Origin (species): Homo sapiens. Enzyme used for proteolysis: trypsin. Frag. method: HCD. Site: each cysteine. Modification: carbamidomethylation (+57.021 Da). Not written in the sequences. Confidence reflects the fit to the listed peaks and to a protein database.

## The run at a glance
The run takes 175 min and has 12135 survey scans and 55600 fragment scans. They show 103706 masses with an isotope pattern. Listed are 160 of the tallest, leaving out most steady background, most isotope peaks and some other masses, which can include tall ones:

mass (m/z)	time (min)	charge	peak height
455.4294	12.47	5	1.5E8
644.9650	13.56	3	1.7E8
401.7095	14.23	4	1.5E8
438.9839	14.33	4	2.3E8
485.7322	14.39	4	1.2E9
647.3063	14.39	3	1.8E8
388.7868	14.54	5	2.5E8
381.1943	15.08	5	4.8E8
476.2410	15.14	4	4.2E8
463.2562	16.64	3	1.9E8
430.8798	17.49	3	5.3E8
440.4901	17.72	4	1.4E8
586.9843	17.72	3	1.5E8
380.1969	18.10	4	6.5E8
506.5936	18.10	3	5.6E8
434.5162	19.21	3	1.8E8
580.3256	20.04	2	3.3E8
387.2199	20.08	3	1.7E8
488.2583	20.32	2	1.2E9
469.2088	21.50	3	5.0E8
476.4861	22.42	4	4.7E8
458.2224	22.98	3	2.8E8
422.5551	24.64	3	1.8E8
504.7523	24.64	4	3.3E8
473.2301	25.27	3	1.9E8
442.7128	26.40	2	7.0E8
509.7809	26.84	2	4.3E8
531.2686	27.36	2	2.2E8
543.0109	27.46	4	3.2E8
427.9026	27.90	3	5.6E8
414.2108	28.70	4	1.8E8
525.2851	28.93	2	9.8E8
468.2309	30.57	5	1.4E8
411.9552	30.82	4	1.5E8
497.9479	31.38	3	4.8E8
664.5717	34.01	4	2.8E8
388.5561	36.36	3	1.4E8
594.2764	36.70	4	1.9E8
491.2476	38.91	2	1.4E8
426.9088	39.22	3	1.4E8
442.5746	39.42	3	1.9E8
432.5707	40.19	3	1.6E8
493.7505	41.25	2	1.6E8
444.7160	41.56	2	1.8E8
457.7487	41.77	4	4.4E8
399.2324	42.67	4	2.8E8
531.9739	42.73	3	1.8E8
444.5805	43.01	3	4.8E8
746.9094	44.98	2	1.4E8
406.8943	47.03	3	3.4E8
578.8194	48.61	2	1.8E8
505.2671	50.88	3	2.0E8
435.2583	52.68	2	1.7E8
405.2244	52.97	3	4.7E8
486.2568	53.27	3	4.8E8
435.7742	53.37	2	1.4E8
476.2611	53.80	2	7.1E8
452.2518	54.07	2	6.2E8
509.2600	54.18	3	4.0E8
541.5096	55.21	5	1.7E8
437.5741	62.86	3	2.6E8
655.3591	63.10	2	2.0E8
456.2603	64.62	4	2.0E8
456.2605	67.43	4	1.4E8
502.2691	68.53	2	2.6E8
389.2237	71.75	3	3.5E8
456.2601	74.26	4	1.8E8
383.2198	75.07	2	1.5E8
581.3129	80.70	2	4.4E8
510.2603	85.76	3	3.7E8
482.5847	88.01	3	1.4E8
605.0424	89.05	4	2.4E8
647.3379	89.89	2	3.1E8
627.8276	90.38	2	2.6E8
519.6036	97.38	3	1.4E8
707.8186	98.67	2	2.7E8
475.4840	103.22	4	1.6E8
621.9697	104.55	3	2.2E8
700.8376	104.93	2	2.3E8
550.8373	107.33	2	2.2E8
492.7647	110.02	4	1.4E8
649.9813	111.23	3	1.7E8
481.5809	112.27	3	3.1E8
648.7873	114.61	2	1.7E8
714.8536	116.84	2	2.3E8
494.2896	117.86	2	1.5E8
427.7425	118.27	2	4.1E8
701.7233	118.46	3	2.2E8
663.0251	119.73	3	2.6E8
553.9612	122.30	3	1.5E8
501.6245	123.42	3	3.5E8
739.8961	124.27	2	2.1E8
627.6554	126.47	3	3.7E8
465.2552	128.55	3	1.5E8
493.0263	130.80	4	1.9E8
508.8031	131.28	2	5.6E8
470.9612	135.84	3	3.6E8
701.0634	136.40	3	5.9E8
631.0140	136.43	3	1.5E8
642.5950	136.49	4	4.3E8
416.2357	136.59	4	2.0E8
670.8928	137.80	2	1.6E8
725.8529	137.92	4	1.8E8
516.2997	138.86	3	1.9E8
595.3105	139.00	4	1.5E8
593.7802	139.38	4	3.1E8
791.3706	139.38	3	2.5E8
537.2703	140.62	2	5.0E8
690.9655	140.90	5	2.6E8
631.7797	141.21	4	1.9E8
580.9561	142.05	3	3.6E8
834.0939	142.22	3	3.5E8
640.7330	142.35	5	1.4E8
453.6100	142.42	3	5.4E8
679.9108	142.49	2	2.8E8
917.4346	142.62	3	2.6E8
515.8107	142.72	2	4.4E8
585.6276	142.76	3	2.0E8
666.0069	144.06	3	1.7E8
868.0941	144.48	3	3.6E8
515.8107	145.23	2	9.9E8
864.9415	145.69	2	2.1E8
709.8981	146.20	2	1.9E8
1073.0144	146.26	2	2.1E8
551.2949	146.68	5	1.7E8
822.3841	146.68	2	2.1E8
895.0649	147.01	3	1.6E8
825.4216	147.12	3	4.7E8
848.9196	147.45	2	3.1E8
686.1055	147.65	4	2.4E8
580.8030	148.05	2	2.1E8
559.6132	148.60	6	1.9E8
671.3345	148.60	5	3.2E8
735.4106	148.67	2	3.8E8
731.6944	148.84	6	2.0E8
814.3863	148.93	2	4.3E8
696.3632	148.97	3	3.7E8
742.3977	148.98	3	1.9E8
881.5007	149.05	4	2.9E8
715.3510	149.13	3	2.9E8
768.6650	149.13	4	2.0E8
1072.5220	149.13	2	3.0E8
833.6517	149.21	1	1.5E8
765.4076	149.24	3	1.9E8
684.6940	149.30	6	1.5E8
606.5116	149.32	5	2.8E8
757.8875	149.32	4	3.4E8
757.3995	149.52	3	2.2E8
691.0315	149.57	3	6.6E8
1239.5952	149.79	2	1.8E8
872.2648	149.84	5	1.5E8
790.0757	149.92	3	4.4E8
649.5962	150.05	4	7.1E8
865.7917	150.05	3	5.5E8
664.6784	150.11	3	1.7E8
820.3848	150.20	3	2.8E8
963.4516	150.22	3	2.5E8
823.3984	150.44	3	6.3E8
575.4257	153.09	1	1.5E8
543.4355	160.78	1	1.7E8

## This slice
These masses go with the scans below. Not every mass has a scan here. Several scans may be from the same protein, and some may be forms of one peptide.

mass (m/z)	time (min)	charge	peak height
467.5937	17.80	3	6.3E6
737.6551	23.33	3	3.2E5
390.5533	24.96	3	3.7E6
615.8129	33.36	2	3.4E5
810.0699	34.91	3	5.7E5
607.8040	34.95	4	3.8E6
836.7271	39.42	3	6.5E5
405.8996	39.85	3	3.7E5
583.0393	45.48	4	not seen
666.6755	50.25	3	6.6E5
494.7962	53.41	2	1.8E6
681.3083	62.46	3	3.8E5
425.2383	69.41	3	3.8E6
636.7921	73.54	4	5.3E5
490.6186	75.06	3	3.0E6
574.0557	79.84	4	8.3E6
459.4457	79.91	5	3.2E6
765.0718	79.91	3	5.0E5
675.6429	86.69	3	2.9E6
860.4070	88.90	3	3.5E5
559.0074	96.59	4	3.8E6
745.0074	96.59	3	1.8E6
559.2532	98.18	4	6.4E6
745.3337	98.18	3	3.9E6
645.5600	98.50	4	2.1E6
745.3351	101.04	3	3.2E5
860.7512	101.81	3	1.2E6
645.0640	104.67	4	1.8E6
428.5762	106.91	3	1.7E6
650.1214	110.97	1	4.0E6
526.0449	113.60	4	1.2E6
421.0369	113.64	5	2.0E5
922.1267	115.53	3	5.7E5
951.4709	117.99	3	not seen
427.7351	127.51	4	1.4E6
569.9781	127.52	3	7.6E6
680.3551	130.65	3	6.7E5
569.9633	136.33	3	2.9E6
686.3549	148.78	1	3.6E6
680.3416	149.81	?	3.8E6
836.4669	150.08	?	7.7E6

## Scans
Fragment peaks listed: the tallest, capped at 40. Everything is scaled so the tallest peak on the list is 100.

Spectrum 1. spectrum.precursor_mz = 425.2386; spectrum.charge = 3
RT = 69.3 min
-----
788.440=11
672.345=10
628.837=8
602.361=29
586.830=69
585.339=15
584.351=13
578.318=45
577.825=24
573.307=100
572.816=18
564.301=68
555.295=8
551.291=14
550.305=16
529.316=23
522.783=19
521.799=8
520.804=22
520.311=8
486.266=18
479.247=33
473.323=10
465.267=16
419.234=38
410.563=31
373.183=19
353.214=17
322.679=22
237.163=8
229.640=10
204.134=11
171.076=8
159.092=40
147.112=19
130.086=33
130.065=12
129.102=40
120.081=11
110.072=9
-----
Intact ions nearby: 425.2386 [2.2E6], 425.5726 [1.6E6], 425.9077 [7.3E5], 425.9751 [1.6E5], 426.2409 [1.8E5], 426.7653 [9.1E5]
Explained peaks:
147.11,y1+
204.13,y2+
473.32,y4+
237.16,y4++
602.36,y5+
788.44,y6+
529.32,y8++
353.21,y8+++
586.83,y9++
373.18,b3+
486.27,b4+
672.35,b5+
479.25,b7++
564.30,b9++
129.10,y1-H2O+
130.09,y1-NH3+
584.35,y5-H2O+
585.34,y5-NH3+
520.31,y8-H2O++
520.80,y8-NH3++
577.83,y9-H2O++
578.32,y9-NH3++
555.30,b9-H2O++
419.23,parent-H2O+++
159.09,immonium W
Best candidate: TDRLWERLGK - high, 99%

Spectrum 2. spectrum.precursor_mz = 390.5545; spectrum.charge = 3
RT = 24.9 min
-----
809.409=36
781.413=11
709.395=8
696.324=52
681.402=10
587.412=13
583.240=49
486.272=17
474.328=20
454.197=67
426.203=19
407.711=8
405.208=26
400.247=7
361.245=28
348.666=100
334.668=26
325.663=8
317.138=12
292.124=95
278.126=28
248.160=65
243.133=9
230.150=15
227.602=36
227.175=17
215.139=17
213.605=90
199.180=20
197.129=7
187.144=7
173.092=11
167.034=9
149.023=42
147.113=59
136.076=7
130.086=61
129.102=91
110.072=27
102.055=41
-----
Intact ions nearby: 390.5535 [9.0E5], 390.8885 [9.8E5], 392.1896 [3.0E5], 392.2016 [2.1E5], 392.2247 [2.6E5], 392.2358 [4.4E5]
Explained peaks:
147.11,y1+
248.16,y2+
361.25,y3+
474.33,y4+
587.41,y5+
317.14,b2+
454.20,b3+
227.60,b3++
583.24,b4+
292.12,b4++
696.32,b5+
348.67,b5++
809.41,b6+
405.21,b6++
129.10,y1-H2O+
130.09,y1-NH3+
230.15,y2-H2O+
426.20,a3+
781.41,a6+
187.14,IT-CO internal
197.13,IT-H2O internal
199.18,LI-CO internal
215.14,IT internal
227.18,LI internal
243.13,EL internal
102.06,immonium E
110.07,immonium H
Best candidate: RCHELIITK - high, 99%

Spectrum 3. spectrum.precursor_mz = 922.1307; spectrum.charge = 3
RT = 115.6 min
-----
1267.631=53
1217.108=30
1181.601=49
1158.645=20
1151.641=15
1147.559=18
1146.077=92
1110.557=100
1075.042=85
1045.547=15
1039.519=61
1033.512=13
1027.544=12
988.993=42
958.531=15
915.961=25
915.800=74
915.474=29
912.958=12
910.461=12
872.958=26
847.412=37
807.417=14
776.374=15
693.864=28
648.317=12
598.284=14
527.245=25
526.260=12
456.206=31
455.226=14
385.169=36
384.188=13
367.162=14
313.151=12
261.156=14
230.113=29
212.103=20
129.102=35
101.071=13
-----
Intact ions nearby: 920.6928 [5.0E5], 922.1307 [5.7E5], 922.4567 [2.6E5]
Explained peaks:
648.32,y6+
776.37,y7+
847.41,y8+
1033.51,y10+
1147.56,y11+
958.53,b9+
1158.65,b11+
129.10,y1-H2O+
1027.54,b10-H2O+
101.07,immonium Q
Best candidate: RIQTSLTSASLGSADENSVAQADDSLK - fairly high, 90%

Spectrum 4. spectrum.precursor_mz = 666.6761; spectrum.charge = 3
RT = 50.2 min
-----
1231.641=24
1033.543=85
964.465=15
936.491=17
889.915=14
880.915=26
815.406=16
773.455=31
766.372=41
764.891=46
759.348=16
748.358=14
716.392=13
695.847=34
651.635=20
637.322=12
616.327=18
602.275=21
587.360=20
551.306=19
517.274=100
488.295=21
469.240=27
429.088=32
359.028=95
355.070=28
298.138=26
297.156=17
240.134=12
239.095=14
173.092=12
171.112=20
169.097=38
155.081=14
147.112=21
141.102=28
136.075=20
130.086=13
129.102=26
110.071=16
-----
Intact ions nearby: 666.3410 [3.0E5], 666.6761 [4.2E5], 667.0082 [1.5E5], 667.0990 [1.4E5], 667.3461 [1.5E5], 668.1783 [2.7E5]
Explained peaks:
147.11,y1+
488.30,y4+
587.36,y5+
936.49,y8+
1033.54,y9+
517.27,y9++
1231.64,y11+
616.33,y11++
764.89,y14++
815.41,y15++
169.10,b2+
240.13,b3+
469.24,b5+
637.32,b7+
766.37,b8+
964.47,b10+
129.10,y1-H2O+
130.09,y1-NH3+
748.36,b8-H2O+
141.10,a2+
155.08,PG internal
297.16,PAQ internal
298.14,PAE internal
136.08,immonium Y
Best candidate: APAQTPAEPTPGYEVGQRK with an M+1 precursor - high, 99%

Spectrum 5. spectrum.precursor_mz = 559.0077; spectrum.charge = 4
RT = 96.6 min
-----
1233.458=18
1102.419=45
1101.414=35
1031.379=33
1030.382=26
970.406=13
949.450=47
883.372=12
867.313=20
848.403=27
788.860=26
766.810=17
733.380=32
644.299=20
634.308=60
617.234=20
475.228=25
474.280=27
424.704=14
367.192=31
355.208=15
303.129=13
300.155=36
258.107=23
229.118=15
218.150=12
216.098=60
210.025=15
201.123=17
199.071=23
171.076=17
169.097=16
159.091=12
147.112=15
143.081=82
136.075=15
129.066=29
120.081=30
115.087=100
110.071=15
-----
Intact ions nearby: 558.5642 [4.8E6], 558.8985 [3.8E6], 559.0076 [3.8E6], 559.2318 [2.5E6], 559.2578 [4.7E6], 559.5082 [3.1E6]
Explained peaks:
147.11,y1+
474.28,y4+
634.31,y5+
733.38,y6+
367.19,y6++
848.40,y7+
424.70,y7++
949.45,y8+
475.23,y8++
788.86,y13++
644.30,y16+++
216.10,b2+
303.13,b3+
199.07,b2-NH3+
169.10,PA internal
201.12,VT internal
110.07,immonium H
120.08,immonium F
159.09,immonium W
Best candidate: TNSPAWHDEFVTDVCNGRK - high, 99%

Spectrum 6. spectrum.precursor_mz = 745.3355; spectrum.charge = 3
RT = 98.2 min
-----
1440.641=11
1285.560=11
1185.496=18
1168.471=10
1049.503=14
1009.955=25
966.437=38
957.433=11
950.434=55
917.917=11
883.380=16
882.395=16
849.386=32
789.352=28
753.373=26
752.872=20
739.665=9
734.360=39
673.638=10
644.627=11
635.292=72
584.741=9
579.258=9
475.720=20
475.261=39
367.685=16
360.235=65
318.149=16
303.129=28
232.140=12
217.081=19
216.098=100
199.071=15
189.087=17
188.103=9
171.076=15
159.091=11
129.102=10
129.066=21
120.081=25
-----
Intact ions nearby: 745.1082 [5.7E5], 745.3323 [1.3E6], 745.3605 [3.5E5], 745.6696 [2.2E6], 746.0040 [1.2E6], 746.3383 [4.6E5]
Relative to scan 5, the neutral mass is about 0.98 Da heavier. Recurring here: scan 5's b2+ and b3+. Shifted by that mass, divided by the ion's charge: scan 5's y4+ to 475.26, y5+ to 635.29, y6+ to 734.36, y6++ to 367.69, y7+ to 849.39.
Explained peaks:
360.24,y3+
475.26,y4+
635.29,y5+
318.15,y5++
734.36,y6+
367.69,y6++
849.39,y7+
950.43,y8+
475.72,y8++
1049.50,y9+
1440.64,y12+
789.35,y13++
882.40,y14++
917.92,y15++
966.44,y16++
644.63,y16+++
1009.96,y17++
673.64,y17+++
216.10,b2+
303.13,b3+
1185.50,b10+
129.10,y1-H2O+
957.43,y16-H2O++
199.07,b2-NH3+
1168.47,b10-NH3+
584.74,b10-NH3++
188.10,a2+
739.67,parent-NH3+++
189.09,TD-CO internal
217.08,TD internal
120.08,immonium F
159.09,immonium W
Best candidate: TNSPAWHDEFVTDVCN[+0.9840]GRK - high, 99%

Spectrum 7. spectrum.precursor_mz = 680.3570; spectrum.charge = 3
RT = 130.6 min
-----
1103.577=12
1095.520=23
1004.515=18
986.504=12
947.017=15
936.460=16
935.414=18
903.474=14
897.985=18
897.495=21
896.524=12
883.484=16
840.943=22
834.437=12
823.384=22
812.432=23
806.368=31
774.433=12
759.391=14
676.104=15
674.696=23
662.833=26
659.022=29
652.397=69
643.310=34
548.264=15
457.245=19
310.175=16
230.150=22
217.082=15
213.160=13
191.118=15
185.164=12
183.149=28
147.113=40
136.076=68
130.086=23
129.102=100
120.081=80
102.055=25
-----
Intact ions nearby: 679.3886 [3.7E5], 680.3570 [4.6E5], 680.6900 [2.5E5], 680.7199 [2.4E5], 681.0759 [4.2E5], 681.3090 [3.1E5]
Explained peaks:
147.11,y1+
823.38,y6+
936.46,y7+
774.43,b7+
903.47,b8+
1004.52,b9+
1103.58,b10+
129.10,y1-H2O+
130.09,y1-NH3+
759.39,y6-CH4SO+
806.37,y6-NH3+
986.50,b9-H2O+
659.02,parent-CH4SO+++
102.06,immonium E
136.08,immonium Y
Best candidate: RYNVLGAETVLNQM[+15.9949]RMK - medium, 70%; or RYNVLGAETVLNQMRM[+15.9949]K - very low, 15%
The doubt is over which residue is modified.

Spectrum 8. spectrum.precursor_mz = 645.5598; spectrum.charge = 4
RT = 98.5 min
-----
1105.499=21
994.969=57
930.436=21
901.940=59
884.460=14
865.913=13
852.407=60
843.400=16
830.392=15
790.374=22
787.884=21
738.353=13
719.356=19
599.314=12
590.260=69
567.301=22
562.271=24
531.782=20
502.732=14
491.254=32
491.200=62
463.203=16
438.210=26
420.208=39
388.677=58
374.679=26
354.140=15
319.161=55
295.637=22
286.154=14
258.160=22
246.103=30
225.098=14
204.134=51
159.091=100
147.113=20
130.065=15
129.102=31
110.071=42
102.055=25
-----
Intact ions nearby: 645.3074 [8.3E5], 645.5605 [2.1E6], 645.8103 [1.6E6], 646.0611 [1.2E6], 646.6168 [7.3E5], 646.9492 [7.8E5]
Explained peaks:
147.11,y1+
204.13,y2+
319.16,y3+
420.21,y4+
719.36,y7+
1105.50,y11+
738.35,y14++
787.88,y15++
852.41,y16++
901.94,y17++
225.10,b2+
354.14,b3+
491.20,b4+
246.10,b4++
295.64,b5++
388.68,b6++
438.21,b7++
502.73,b8++
830.39,b14++
865.91,b15++
930.44,b16++
129.10,y1-H2O+
843.40,y16-H2O++
463.20,a4+
258.16,VW-CO internal
286.15,VW internal
102.06,immonium E
110.07,immonium H
159.09,immonium W
Best candidate: HSEHVWVEVVRDGEAEEVATN[+0.9840]GK with an M+1 precursor - fairly high, 90%

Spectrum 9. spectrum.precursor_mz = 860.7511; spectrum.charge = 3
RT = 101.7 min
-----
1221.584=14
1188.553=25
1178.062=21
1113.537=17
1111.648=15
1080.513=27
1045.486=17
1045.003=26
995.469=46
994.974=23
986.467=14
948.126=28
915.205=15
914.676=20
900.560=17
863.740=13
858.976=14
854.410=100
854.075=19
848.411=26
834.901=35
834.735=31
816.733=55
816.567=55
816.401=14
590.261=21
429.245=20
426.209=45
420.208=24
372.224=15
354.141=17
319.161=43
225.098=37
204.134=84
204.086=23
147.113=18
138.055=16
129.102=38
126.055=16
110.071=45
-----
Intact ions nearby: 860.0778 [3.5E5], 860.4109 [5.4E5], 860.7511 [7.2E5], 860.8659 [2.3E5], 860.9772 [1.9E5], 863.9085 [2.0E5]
Explained peaks:
147.11,y1+
204.13,y2+
319.16,y3+
420.21,y4+
225.10,b2+
354.14,b3+
590.26,b5+
129.10,y1-H2O+
854.08,parent-H2O+++
110.07,immonium H
854.41,parent-H2O+++ iso1
Best candidate: HSEHVWVEVVRDGEAEEVATN[+0.9840]GK with an M+2 precursor - medium, 70%; or none of these - very low, 30%

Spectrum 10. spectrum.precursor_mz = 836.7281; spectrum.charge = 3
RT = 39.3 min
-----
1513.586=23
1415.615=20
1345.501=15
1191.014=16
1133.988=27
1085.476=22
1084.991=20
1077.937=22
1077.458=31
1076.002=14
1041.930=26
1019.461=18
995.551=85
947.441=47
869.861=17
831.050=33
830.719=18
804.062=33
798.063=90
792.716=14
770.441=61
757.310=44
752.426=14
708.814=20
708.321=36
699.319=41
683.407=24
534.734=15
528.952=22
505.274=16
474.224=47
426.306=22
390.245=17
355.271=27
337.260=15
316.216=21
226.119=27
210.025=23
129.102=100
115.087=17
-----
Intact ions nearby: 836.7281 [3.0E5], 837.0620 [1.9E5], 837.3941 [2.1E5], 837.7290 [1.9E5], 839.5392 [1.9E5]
Explained peaks:
390.25,y3+
505.27,y4+
947.44,y8+
474.22,y8++
757.31,y14++
869.86,y16++
1041.93,y20++
1077.46,y21++
1133.99,y22++
355.27,b3+
426.31,b4+
683.41,b7+
770.44,b8+
995.55,b10+
129.10,y1-H2O+
708.32,y14-H3PO4++
337.26,b3-H2O+
752.43,b8-H2O+
804.06,parent-H3PO4+++
830.72,parent-H2O+++
831.05,parent-NH3+++
226.12,PQ internal
Best candidate: KLIAGAESPQPASGSS[+79.9663]PSEEDRSK - medium, 75%; or KLIAGAESPQPAS[+79.9663]GSSPSEEDRSK - very low, 5%; or KLIAGAESPQPASGS[+79.9663]SPSEEDRSK - very low, 5%
The doubt is over which residue is modified.

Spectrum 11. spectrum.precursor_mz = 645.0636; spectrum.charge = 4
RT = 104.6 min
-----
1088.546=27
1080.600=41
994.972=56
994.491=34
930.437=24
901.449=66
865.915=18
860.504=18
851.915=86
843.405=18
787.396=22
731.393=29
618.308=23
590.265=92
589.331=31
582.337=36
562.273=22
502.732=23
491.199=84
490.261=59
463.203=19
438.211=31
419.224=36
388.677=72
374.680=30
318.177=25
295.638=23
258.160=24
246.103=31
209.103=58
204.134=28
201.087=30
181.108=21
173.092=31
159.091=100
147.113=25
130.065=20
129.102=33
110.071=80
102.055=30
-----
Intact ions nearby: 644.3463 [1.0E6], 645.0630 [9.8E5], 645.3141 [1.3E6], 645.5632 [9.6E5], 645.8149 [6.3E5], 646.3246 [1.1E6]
Explained peaks:
147.11,y1+
204.13,y2+
318.18,y3+
419.22,y4+
490.26,y5+
589.33,y6+
787.40,y15++
851.92,y16++
901.45,y17++
994.49,y18++
491.20,b4+
246.10,b4++
590.27,b5+
295.64,b5++
388.68,b6++
438.21,b7++
502.73,b8++
865.92,b15++
930.44,b16++
129.10,y1-H2O+
843.41,y16-NH3++
463.20,a4+
562.27,a5+
173.09,AT internal
201.09,EA internal
102.06,immonium E
110.07,immonium H
159.09,immonium W
Best candidate: HSEHVWVEVVRDGEAEEVATNGK - high, 99%

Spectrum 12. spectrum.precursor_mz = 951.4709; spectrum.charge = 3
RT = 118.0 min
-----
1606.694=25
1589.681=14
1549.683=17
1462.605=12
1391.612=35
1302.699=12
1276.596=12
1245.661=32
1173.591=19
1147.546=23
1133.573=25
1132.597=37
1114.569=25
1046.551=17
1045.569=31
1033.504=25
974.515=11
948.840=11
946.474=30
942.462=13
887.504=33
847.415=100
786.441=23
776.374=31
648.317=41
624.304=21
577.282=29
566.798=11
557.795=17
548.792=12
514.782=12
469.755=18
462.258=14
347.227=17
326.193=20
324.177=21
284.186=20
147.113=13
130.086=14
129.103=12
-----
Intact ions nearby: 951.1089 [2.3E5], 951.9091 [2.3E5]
Explained peaks:
147.11,y1+
347.23,y3+
462.26,y4+
577.28,y5+
648.32,y6+
776.37,y7+
847.42,y8+
946.47,y9+
1033.50,y10+
1147.55,y11+
1276.60,y12+
1391.61,y13+
1549.68,y15+
1606.69,y16+
786.44,b7+
887.50,b8+
974.52,b9+
1045.57,b10+
1132.60,b11+
566.80,b11++
1245.66,b12+
1302.70,b13+
129.10,y1-H2O+
130.09,y1-NH3+
1589.68,y16-NH3+
514.78,b10-NH3++
1114.57,b11-H2O+
557.80,b11-H2O++
Best candidate: SRIQTSLTSASLGSADENSVAQADDSLK with an M+1 precursor - high, 99%

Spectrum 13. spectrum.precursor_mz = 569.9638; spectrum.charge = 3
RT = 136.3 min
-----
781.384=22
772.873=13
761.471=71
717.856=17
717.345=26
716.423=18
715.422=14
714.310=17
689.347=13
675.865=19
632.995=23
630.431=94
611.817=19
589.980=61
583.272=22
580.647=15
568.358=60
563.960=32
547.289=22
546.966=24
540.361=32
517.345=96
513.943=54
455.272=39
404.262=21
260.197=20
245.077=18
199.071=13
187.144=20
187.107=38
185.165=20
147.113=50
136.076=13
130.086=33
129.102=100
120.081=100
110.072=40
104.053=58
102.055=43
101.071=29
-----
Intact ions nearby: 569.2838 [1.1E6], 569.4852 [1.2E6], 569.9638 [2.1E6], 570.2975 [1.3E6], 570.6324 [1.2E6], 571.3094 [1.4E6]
Explained peaks:
147.11,y1+
404.26,y3+
517.35,y4+
630.43,y5+
761.47,y6+
611.82,y10++
675.87,y11++
245.08,b2+
781.38,b13++
129.10,y1-H2O+
130.09,y1-NH3+
583.27,b5-H2O+
714.31,b6-H2O+
772.87,b13-NH3++
102.06,a1+
563.96,parent-H2O+++
101.07,immonium Q
104.05,immonium M
Best candidate: EDLKDMSQMILRTK - high, 99%

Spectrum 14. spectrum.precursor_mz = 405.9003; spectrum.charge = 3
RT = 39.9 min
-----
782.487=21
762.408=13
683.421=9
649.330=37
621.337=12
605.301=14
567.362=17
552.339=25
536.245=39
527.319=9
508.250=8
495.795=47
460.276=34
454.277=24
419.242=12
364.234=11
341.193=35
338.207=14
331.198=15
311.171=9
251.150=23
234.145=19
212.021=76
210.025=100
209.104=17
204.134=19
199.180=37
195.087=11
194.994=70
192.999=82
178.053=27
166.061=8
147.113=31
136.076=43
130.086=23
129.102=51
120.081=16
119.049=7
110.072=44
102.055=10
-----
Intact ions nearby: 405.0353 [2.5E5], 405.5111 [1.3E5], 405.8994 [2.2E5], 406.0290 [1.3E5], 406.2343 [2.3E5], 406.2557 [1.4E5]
Explained peaks:
147.11,y1+
204.13,y2+
341.19,y3+
454.28,y4+
567.36,y5+
536.25,b4+
649.33,b5+
762.41,b6+
129.10,y1-H2O+
130.09,y1-NH3+
508.25,a4+
621.34,a5+
364.23,ILH internal
110.07,immonium H
136.08,immonium Y
Best candidate: YRDTLILHGK - high, 99%

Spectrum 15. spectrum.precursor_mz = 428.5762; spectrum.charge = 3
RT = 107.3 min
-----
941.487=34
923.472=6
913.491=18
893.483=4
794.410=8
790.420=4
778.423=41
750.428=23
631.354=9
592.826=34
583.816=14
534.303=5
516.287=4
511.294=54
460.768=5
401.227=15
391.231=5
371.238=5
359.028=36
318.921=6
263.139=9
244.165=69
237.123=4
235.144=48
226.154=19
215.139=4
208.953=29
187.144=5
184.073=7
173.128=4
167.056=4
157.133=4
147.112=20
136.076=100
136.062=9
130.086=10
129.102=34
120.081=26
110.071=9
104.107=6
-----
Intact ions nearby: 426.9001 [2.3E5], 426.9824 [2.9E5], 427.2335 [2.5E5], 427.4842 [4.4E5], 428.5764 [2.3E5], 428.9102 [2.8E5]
Explained peaks:
147.11,y1+
244.17,y2+
391.23,y3+
460.77,y7++
511.29,y8++
592.83,y9++
263.14,b2+
893.48,b7+
129.10,y1-H2O+
130.09,y1-NH3+
226.15,y2-H2O+
790.42,y6-NH3+
583.82,y9-H2O++
235.14,a2+
187.14,TI-CO internal
215.14,TI internal
371.24,TIR internal
534.30,YTIR internal
120.08,immonium F
136.08,immonium Y
Best candidate: VYTIRPYFPK - high, 99%

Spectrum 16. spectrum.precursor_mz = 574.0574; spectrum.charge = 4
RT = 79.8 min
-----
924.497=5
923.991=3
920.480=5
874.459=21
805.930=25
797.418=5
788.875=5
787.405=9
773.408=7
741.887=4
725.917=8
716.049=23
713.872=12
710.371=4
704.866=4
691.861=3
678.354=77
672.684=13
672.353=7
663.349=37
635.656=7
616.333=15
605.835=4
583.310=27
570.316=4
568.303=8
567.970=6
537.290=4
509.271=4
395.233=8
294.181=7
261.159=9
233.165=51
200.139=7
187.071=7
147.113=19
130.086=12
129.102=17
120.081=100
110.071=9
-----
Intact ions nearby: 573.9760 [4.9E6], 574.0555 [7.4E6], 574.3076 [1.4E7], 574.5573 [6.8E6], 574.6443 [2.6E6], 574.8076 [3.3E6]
Explained peaks:
147.11,y1+
294.18,y2+
395.23,y3+
725.92,y12++
805.93,y13++
874.46,y14++
583.31,y14+++
923.99,y15++
616.33,y15+++
678.35,y17+++
716.05,y18+++
537.29,y18++++
261.16,b2+
129.10,y1-H2O+
130.09,y1-NH3+
797.42,y13-NH3++
233.17,a2+
187.07,GE internal
110.07,immonium H
120.08,immonium F
924.50,y15++ iso1
Best candidate: FLGEVHCGTNVRRKPFTFK - high, 99%

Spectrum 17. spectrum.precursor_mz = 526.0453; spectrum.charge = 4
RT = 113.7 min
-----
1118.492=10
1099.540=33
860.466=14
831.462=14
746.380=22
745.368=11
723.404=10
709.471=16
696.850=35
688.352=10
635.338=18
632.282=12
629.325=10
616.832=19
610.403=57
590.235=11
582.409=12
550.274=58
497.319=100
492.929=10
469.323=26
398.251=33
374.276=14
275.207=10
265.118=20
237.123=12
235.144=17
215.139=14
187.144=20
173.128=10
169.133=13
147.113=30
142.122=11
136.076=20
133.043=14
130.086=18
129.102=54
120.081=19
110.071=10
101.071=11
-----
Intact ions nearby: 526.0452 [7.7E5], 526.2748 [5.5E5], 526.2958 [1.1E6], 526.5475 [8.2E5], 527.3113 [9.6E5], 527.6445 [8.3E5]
Explained peaks:
147.11,y1+
275.21,y2+
374.28,y3+
723.40,y6+
860.47,y7+
616.83,y11++
696.85,y12++
746.38,y13++
398.25,b3+
497.32,b4+
610.40,b5+
709.47,b6+
129.10,y1-H2O+
130.09,y1-NH3+
469.32,a4+
582.41,a5+
187.14,TL-CO internal
215.14,TL internal
101.07,immonium Q
110.07,immonium H
120.08,immonium F
133.04,immonium C(cam)
Best candidate: RLQVIVCSATLHSFDVKK - high, 99%

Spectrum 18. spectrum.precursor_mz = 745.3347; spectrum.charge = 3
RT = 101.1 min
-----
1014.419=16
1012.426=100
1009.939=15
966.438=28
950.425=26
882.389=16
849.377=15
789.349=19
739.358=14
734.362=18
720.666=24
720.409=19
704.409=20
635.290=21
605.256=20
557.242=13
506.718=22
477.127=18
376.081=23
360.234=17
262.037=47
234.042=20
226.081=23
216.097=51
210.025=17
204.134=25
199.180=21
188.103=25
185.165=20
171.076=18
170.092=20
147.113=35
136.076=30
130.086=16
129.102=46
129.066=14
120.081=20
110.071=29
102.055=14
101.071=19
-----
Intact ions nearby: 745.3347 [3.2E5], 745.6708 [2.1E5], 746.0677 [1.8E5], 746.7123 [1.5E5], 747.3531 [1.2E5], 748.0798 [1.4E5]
Same precursor as scan 6, but 3 min later. Recurring here: that scan's y5+, y6+, y7+, y8+, y13++, y14++, y16++ and y17++.
Explained peaks:
147.11,y1+
360.23,y3+
635.29,y5+
734.36,y6+
849.38,y7+
950.43,y8+
789.35,y13++
882.39,y14++
966.44,y16++
1009.94,y17++
216.10,b2+
129.10,y1-H2O+
130.09,y1-NH3+
188.10,a2+
102.06,immonium E
110.07,immonium H
120.08,immonium F
Best candidate: TNSPAWHDEFVTDVCN[+0.9840]GRK - high, 98%

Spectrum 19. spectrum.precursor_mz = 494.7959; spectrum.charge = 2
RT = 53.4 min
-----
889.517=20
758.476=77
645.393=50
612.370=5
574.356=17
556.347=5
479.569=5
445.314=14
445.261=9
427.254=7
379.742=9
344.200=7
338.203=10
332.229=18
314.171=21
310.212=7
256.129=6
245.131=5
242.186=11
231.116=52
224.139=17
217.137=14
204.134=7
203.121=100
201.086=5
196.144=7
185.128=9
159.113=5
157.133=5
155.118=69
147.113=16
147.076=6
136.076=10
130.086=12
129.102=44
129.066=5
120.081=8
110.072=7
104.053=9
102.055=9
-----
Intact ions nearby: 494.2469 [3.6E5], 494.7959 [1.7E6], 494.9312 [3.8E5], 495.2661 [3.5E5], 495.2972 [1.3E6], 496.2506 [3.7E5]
Explained peaks:
147.11,y1+
204.13,y2+
332.23,y3+
445.31,y4+
574.36,y5+
645.39,y6+
758.48,y7+
379.74,y7++
889.52,y8+
445.26,y8++
231.12,b2+
344.20,b3+
129.10,y1-H2O+
130.09,y1-NH3+
556.35,y5-H2O+
203.12,a2+
157.13,LA-CO internal
185.13,LA internal
201.09,AE internal
217.14,ML-CO internal
242.19,LK internal
245.13,ML internal
314.17,LAE internal
427.25,LAEL internal
102.06,immonium E
104.05,immonium M
Best candidate: VMLAELKGK - high, 99%

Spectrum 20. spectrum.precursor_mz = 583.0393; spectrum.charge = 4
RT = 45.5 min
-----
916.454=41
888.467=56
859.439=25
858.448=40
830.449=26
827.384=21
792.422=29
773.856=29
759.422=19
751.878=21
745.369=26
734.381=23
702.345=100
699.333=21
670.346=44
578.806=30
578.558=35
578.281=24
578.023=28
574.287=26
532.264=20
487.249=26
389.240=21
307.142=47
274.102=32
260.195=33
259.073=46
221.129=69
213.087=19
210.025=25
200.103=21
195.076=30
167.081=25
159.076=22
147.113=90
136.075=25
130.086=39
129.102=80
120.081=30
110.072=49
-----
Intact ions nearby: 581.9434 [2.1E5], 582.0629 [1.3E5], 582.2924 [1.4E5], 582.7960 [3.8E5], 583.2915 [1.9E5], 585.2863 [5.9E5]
Explained peaks:
147.11,y1+
702.35,y12++
751.88,y13++
487.25,b4+
699.33,b6+
827.38,b7+
129.10,y1-H2O+
130.09,y1-NH3+
670.35,y12-CH4SO++
120.08,b2-H2O++
110.07,immonium H
Best candidate: KQETPDQVGSQRFSVNM[+15.9949]PHK - fairly high, 90%

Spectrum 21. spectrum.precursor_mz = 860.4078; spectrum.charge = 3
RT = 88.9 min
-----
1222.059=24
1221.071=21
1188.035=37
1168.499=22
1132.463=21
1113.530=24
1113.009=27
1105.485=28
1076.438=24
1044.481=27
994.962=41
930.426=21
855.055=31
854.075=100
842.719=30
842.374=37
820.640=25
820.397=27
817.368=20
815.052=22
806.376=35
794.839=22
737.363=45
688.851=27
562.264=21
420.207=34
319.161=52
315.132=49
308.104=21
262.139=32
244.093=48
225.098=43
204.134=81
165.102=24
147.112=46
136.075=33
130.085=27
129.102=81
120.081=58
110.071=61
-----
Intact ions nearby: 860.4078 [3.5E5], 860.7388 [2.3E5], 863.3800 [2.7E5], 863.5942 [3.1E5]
Explained peaks:
147.11,y1+
204.13,y2+
319.16,y3+
420.21,y4+
1105.49,y11+
1221.07,y22++
225.10,b2+
737.36,b12++
930.43,b16++
994.96,b17++
1044.48,b18++
1188.04,b21++
129.10,y1-H2O+
130.09,y1-NH3+
854.08,parent-H2O+++
110.07,immonium H
Best candidate: HSEHVWVEVVRDGEAEEVATN[+0.9840]GK with an M+1 precursor - medium, 70%; or none of these - very low, 30%

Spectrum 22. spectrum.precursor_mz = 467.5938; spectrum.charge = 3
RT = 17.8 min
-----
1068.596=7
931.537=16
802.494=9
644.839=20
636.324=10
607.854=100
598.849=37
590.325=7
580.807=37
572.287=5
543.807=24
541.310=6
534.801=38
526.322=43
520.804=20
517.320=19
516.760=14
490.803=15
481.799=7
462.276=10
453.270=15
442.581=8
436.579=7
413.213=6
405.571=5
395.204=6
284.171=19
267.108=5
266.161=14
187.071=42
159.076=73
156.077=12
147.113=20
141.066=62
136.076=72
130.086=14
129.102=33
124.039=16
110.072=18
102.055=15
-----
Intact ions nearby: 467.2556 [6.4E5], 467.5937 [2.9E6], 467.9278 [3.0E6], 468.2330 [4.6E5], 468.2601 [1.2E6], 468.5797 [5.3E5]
Explained peaks:
147.11,y1+
284.17,y2+
413.21,y3+
541.31,y4+
490.80,y8++
526.32,y9++
607.85,y10++
405.57,y10+++
187.07,b2+
129.10,y1-H2O+
130.09,y1-NH3+
266.16,y2-H2O+
395.20,y3-H2O+
481.80,y8-H2O++
517.32,y9-H2O++
598.85,y10-H2O++
159.08,a2+
267.11,EH internal
102.06,immonium E
110.07,immonium H
136.08,immonium Y
Best candidate: GEYAVRAIKEHK - high, 99%

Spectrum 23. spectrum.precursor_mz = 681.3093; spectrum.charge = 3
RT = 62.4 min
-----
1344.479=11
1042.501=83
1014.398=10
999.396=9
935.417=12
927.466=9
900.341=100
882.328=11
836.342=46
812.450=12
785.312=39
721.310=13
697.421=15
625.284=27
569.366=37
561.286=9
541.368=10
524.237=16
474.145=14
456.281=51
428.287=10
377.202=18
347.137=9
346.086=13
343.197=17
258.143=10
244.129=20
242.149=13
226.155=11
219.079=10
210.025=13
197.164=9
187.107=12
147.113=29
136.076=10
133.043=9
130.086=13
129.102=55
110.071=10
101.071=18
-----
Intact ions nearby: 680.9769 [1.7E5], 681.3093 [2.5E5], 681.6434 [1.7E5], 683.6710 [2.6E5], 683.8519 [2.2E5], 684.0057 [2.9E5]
Explained peaks:
147.11,y1+
377.20,y3+
524.24,y4+
625.28,y5+
785.31,y6+
900.34,y7+
1344.48,y11+
244.13,b2+
343.20,b3+
456.28,b4+
569.37,b5+
697.42,b6+
812.45,b7+
1042.50,b9+
129.10,y1-H2O+
130.09,y1-NH3+
258.14,y2-H2O+
561.29,y5-CH4SO+
836.34,y7-CH4SO+
882.33,y7-H2O+
935.42,y8-CH4SO+
428.29,a4+
541.37,a5+
242.15,LQ internal
346.09,DDD internal
474.15,QDDD internal
101.07,immonium Q
133.04,immonium C(cam)
Best candidate: KDVILQDDDVDCTM[+15.9949]TEK with an M+1 precursor - high, 99%

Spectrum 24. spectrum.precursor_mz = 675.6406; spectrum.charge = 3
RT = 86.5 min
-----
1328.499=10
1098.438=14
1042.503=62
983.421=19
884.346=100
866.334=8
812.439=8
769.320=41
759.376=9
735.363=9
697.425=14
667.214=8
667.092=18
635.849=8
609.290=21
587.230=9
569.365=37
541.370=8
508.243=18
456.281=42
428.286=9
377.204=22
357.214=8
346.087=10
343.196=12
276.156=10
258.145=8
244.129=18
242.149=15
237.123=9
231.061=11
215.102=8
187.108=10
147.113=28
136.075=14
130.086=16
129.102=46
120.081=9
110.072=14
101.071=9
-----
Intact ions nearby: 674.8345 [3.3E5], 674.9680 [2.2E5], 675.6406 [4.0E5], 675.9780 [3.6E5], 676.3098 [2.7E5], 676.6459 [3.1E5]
Explained peaks:
147.11,y1+
276.16,y2+
377.20,y3+
508.24,y4+
609.29,y5+
769.32,y6+
884.35,y7+
983.42,y8+
1098.44,y9+
1328.50,y11+
244.13,b2+
343.20,b3+
456.28,b4+
569.37,b5+
697.43,b6+
1042.50,b9+
129.10,y1-H2O+
130.09,y1-NH3+
258.15,y2-H2O+
866.33,y7-H2O+
428.29,a4+
541.37,a5+
187.11,DV-CO internal
215.10,DV internal
231.06,DD internal
242.15,LQ internal
346.09,DDD internal
101.07,immonium Q
Best candidate: KDVILQDDDVDCTMTEK - high, 99%

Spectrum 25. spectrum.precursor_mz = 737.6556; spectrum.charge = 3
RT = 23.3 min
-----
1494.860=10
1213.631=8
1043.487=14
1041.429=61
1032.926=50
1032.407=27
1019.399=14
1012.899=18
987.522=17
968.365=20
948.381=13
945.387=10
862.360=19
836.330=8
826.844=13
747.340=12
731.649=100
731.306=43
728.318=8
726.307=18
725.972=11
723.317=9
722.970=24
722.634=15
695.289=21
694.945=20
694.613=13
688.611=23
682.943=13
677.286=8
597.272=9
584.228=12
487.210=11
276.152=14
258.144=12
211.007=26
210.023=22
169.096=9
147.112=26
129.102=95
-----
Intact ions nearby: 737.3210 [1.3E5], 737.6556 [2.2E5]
Explained peaks: none made
Best candidate: no peptide assigned

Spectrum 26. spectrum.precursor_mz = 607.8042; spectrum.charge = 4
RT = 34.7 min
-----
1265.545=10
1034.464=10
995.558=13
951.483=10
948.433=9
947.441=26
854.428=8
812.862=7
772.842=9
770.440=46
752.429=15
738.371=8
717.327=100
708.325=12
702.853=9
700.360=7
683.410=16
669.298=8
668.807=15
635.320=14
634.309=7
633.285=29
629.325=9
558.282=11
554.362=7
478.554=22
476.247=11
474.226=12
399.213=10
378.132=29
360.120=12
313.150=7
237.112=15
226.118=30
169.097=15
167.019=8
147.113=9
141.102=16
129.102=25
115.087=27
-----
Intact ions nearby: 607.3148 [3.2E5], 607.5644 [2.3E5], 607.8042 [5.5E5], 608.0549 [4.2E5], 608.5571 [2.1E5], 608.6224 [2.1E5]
Explained peaks:
147.11,y1+
169.10,y4+++
634.31,y5+
947.44,y8+
474.23,y8++
1034.46,y9+
1265.55,y12+
633.29,y12++
668.81,y13++
717.33,y14++
478.55,y14+++
554.36,b6+
683.41,b7+
770.44,b8+
995.56,b10+
129.10,y1-H2O+
708.33,y14-H2O++
772.84,y15-NH3++
752.43,b8-H2O+
226.12,PQ internal
313.15,SPQ internal
Best candidate: KLIAGAESPQPASGSSPSEEDRSK - fairly high, 90%

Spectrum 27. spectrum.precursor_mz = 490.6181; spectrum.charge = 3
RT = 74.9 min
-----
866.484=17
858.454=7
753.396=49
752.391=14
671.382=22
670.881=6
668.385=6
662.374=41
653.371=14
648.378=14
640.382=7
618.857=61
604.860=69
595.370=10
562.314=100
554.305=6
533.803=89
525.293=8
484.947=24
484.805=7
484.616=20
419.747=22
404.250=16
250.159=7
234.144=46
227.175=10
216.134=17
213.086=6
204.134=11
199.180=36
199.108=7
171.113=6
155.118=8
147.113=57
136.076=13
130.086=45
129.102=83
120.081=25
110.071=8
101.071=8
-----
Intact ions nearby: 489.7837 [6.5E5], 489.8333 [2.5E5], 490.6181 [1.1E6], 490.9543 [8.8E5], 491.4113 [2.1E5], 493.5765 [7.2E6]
Explained peaks:
147.11,y1+
234.14,y2+
404.25,y4+
858.45,y8+
250.16,b4++
419.75,b7++
533.80,b9++
562.31,b10++
618.86,b11++
662.37,b12++
129.10,y1-H2O+
130.09,y1-NH3+
216.13,y2-H2O+
120.08,b2-NH3++
595.37,b5-NH3+
525.29,b9-NH3++
653.37,b12-H2O++
484.62,parent-H2O+++
484.95,parent-NH3+++
171.11,GL internal
Best candidate: RVRSLPEIDGLSK - high, 99%

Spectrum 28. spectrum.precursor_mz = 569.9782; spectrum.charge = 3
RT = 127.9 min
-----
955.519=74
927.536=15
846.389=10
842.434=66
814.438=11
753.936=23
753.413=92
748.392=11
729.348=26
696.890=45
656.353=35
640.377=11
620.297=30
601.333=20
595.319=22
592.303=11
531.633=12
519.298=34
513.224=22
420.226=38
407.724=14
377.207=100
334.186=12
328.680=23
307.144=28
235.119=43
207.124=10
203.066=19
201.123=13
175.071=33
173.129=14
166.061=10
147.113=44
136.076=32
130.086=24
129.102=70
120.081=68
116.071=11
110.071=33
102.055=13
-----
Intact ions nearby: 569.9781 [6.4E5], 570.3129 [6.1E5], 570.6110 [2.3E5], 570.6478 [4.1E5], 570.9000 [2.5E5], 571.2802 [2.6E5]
Explained peaks:
147.11,y1+
307.14,y2+
420.23,y3+
519.30,y4+
656.35,y5+
328.68,y5++
753.41,y6+
377.21,y6++
696.89,y12++
531.63,y14+++
203.07,b2+
729.35,b7+
842.43,b8+
955.52,b9+
595.32,b11++
129.10,y1-H2O+
130.09,y1-NH3+
175.07,a2+
814.44,a8+
173.13,SL-CO internal
201.12,SL internal
207.12,PH-CO internal
235.12,PH internal
334.19,PHV internal
110.07,immonium H
Best candidate: DSLADRALLPHVLCK - high, 99%

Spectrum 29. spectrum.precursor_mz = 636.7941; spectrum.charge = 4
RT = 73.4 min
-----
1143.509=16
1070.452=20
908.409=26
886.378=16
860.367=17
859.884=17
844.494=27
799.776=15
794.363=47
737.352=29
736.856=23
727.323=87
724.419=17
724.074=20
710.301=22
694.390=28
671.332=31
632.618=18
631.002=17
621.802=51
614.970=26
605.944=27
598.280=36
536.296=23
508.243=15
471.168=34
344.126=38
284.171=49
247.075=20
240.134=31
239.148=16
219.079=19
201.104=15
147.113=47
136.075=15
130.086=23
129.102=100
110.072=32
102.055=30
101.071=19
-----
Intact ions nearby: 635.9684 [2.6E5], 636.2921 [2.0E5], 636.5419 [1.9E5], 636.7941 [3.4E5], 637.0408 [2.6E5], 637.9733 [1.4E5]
Explained peaks:
147.11,y1+
284.17,y2+
886.38,y7+
1143.51,y9+
621.80,y10++
671.33,y11++
736.86,y12++
794.36,y13++
859.88,y14++
908.41,y15++
605.94,y15+++
598.28,b5+
727.32,b6+
1070.45,b9+
129.10,y1-H2O+
130.09,y1-NH3+
239.15,b2-H2O+
240.13,b2-NH3+
710.30,b6-NH3+
219.08,MD-CO internal
247.08,MD internal
344.13,PMD internal
471.17,PDEE internal
101.07,immonium Q
102.06,immonium E
110.07,immonium H
737.35,y12++ iso1
Best candidate: KQPDEEPMDMVVEKQEETDHK with an M+2 precursor - high, 99%

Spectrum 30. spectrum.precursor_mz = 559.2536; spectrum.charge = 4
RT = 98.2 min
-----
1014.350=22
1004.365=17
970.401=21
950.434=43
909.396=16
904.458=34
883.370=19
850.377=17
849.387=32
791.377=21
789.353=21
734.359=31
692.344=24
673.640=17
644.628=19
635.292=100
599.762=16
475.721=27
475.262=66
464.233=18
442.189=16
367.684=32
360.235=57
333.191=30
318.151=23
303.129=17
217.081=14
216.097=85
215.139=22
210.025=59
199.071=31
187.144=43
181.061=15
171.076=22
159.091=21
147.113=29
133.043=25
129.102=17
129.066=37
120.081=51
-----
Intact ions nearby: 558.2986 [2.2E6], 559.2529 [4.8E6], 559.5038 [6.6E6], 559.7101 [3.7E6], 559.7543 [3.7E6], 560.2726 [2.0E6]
Same neutral mass as scan 6, in a different charge state and at about the same time. Recurring here: scan 6's y6+, y6++, y7+, y8+, y8++, y13++, y16+++ and y17+++.
Explained peaks:
147.11,y1+
360.24,y3+
475.26,y4+
159.09,y4+++
635.29,y5+
318.15,y5++
734.36,y6+
367.68,y6++
849.39,y7+
950.43,y8+
475.72,y8++
789.35,y13++
644.63,y16+++
673.64,y17+++
216.10,b2+
303.13,b3+
129.10,y1-H2O+
199.07,b2-NH3+
217.08,TD internal
120.08,immonium F
133.04,immonium C(cam)
Best candidate: TNSPAWHDEFVTDVCN[+0.9840]GRK - high, 99%

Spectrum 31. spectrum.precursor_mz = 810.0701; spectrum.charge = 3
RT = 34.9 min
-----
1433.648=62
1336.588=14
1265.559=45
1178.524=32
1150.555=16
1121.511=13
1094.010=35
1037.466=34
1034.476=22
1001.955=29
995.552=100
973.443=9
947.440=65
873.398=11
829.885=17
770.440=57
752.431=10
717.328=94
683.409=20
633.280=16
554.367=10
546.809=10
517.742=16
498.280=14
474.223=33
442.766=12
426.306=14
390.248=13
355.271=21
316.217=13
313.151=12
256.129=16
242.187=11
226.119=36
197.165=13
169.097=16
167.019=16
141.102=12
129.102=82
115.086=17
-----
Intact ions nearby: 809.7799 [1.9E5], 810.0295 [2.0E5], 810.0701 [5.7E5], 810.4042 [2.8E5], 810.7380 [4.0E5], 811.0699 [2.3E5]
Same neutral mass as scan 26, in a different charge state and at about the same time. Shared peaks include that scan's b8+, b10+, y8+, y8++, y9+, y12+, y12++ and y14++.
Explained peaks:
390.25,y3+
947.44,y8+
474.22,y8++
1034.48,y9+
517.74,y9++
1121.51,y10+
1178.52,y11+
1265.56,y12+
633.28,y12++
1336.59,y13+
1433.65,y14+
717.33,y14++
829.89,y16++
873.40,y17++
973.44,y19++
1001.96,y20++
1037.47,y21++
1094.01,y22++
1150.56,y23++
242.19,b2+
355.27,b3+
426.31,b4+
554.37,b6+
683.41,b7+
770.44,b8+
995.55,b10+
498.28,b10++
546.81,b11++
129.10,y1-H2O+
752.43,b8-H2O+
141.10,PA-CO internal
169.10,PA internal
226.12,PQ internal
256.13,PAS internal
313.15,SPQ internal
Best candidate: KLIAGAESPQPASGSSPSEEDRSK - high, 99%

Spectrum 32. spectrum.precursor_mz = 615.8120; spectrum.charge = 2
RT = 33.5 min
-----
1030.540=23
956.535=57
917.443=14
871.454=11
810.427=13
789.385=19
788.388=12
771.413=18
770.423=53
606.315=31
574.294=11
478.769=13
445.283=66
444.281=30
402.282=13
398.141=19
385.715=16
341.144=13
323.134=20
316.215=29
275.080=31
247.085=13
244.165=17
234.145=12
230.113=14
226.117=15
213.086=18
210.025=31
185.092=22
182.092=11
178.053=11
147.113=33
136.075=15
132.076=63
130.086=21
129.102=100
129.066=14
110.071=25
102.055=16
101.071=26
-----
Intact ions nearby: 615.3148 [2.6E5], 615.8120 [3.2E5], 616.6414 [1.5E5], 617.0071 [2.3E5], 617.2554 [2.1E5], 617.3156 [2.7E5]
Explained peaks:
147.11,y1+
956.54,y8+
478.77,y8++
275.08,b2+
129.10,y1-H2O+
130.09,y1-NH3+
247.09,a2+
101.07,immonium Q
Best candidate: NCPDQDLKIK - low, 60%; or none of these - low, 40%

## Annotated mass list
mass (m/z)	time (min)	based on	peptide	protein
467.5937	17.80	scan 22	GEYAVRAIKEHK	DDX1
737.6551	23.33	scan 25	unassigned	-
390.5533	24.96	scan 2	RCHELIITK	PRKCE
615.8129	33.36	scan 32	NCPDQDLKIK (uncertain)	CADPS, if the peptide is right
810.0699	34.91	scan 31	KLIAGAESPQPASGSSPSEEDRSK	PRKCE
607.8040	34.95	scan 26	KLIAGAESPQPASGSSPSEEDRSK	PRKCE
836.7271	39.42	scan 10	KLIAGAESPQPASGSS[+79.9663]PSEEDRSK (site uncertain)	PRKCE
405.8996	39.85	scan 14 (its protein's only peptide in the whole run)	YRDTLILHGK	NEK4 (rests on one peptide)
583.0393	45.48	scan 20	KQETPDQVGSQRFSVNM[+15.9949]PHK	PRKCE
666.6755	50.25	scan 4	APAQTPAEPTPGYEVGQRK with an M+1 precursor	TSC2
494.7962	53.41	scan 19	VMLAELKGK	PRKCE
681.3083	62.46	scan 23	KDVILQDDDVDCTM[+15.9949]TEK with an M+1 precursor	PRKCE
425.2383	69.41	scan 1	TDRLWERLGK	DDX1
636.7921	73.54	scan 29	KQPDEEPMDMVVEKQEETDHK with an M+2 precursor	OGA
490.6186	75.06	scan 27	RVRSLPEIDGLSK	CADPS (or a close relative)
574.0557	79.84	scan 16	FLGEVHCGTNVRRKPFTFK	PADI2
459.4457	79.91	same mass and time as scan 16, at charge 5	FLGEVHCGTNVRRKPFTFK	PADI2
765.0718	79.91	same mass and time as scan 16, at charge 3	FLGEVHCGTNVRRKPFTFK	PADI2
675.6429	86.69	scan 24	KDVILQDDDVDCTMTEK	PRKCE
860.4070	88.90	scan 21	HSEHVWVEVVRDGEAEEVATN[+0.9840]GK with an M+1 precursor (uncertain)	PADI2, if the peptide is right
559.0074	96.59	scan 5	TNSPAWHDEFVTDVCNGRK	PRKCE
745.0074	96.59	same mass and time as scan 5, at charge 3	TNSPAWHDEFVTDVCNGRK	PRKCE
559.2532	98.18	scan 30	TNSPAWHDEFVTDVCN[+0.9840]GRK	PRKCE
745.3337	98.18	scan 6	TNSPAWHDEFVTDVCN[+0.9840]GRK	PRKCE
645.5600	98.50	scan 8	HSEHVWVEVVRDGEAEEVATN[+0.9840]GK with an M+1 precursor	PADI2
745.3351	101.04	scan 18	TNSPAWHDEFVTDVCN[+0.9840]GRK	PRKCE
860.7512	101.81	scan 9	HSEHVWVEVVRDGEAEEVATN[+0.9840]GK with an M+2 precursor (uncertain)	PADI2, if the peptide is right
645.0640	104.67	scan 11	HSEHVWVEVVRDGEAEEVATNGK	PADI2
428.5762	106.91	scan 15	VYTIRPYFPK	OGA
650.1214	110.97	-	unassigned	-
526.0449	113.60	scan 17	RLQVIVCSATLHSFDVKK	DDX1
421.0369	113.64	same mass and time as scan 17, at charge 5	RLQVIVCSATLHSFDVKK	DDX1
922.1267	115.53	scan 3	RIQTSLTSASLGSADENSVAQADDSLK	TSC2
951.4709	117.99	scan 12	SRIQTSLTSASLGSADENSVAQADDSLK with an M+1 precursor	TSC2
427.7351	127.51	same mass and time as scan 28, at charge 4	DSLADRALLPHVLCK	HNRNPUL2
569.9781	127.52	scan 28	DSLADRALLPHVLCK	HNRNPUL2
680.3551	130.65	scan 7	RYNVLGAETVLNQM[+15.9949]RMK (site uncertain)	HNRNPUL2
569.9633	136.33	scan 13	EDLKDMSQMILRTK	PADI2
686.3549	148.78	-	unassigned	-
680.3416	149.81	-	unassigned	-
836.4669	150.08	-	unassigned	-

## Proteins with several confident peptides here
- Scans 1, 17 and 22: 3 peptides of ATP-dependent RNA helicase DDX1 (DDX1, Q92499). These scans cover residues 400-417, 452-461 and 494-505 of its 740 residues.
- Scans 2, 5, 6, 10, 18, 19, 20, 23, 24, 26, 30 and 31: 6 peptides of Protein kinase C epsilon type (PRKCE, Q02156). These scans cover residues 60-78, 211-219, 225-244, 322-345, 422-430 and 441-457 of its 737 residues.
- Scans 3, 4 and 12: 3 peptides of Tuberin (TSC2, P49815). These scans cover residues 989-1016 and 1776-1794 of its 1807 residues.
- Scans 7 and 28: 2 peptides of Heterogeneous nuclear ribonucleoprotein U-like protein 2 (HNRNPUL2, Q1KMD3). These scans cover residues 392-406 and 480-496 of its 747 residues.
- Scans 8, 11, 13 and 16: 3 peptides of Protein-arginine deiminase type-2 (PADI2, Q9Y2J8). These scans cover residues 44-66, 176-189 and 641-659 of its 665 residues. Scans 9 and 21 may belong here too.
- Scans 15 and 29: 2 peptides of Protein O-GlcNAcase (OGA, O60502). These scans cover residues 458-478 and 714-723 of its 916 residues.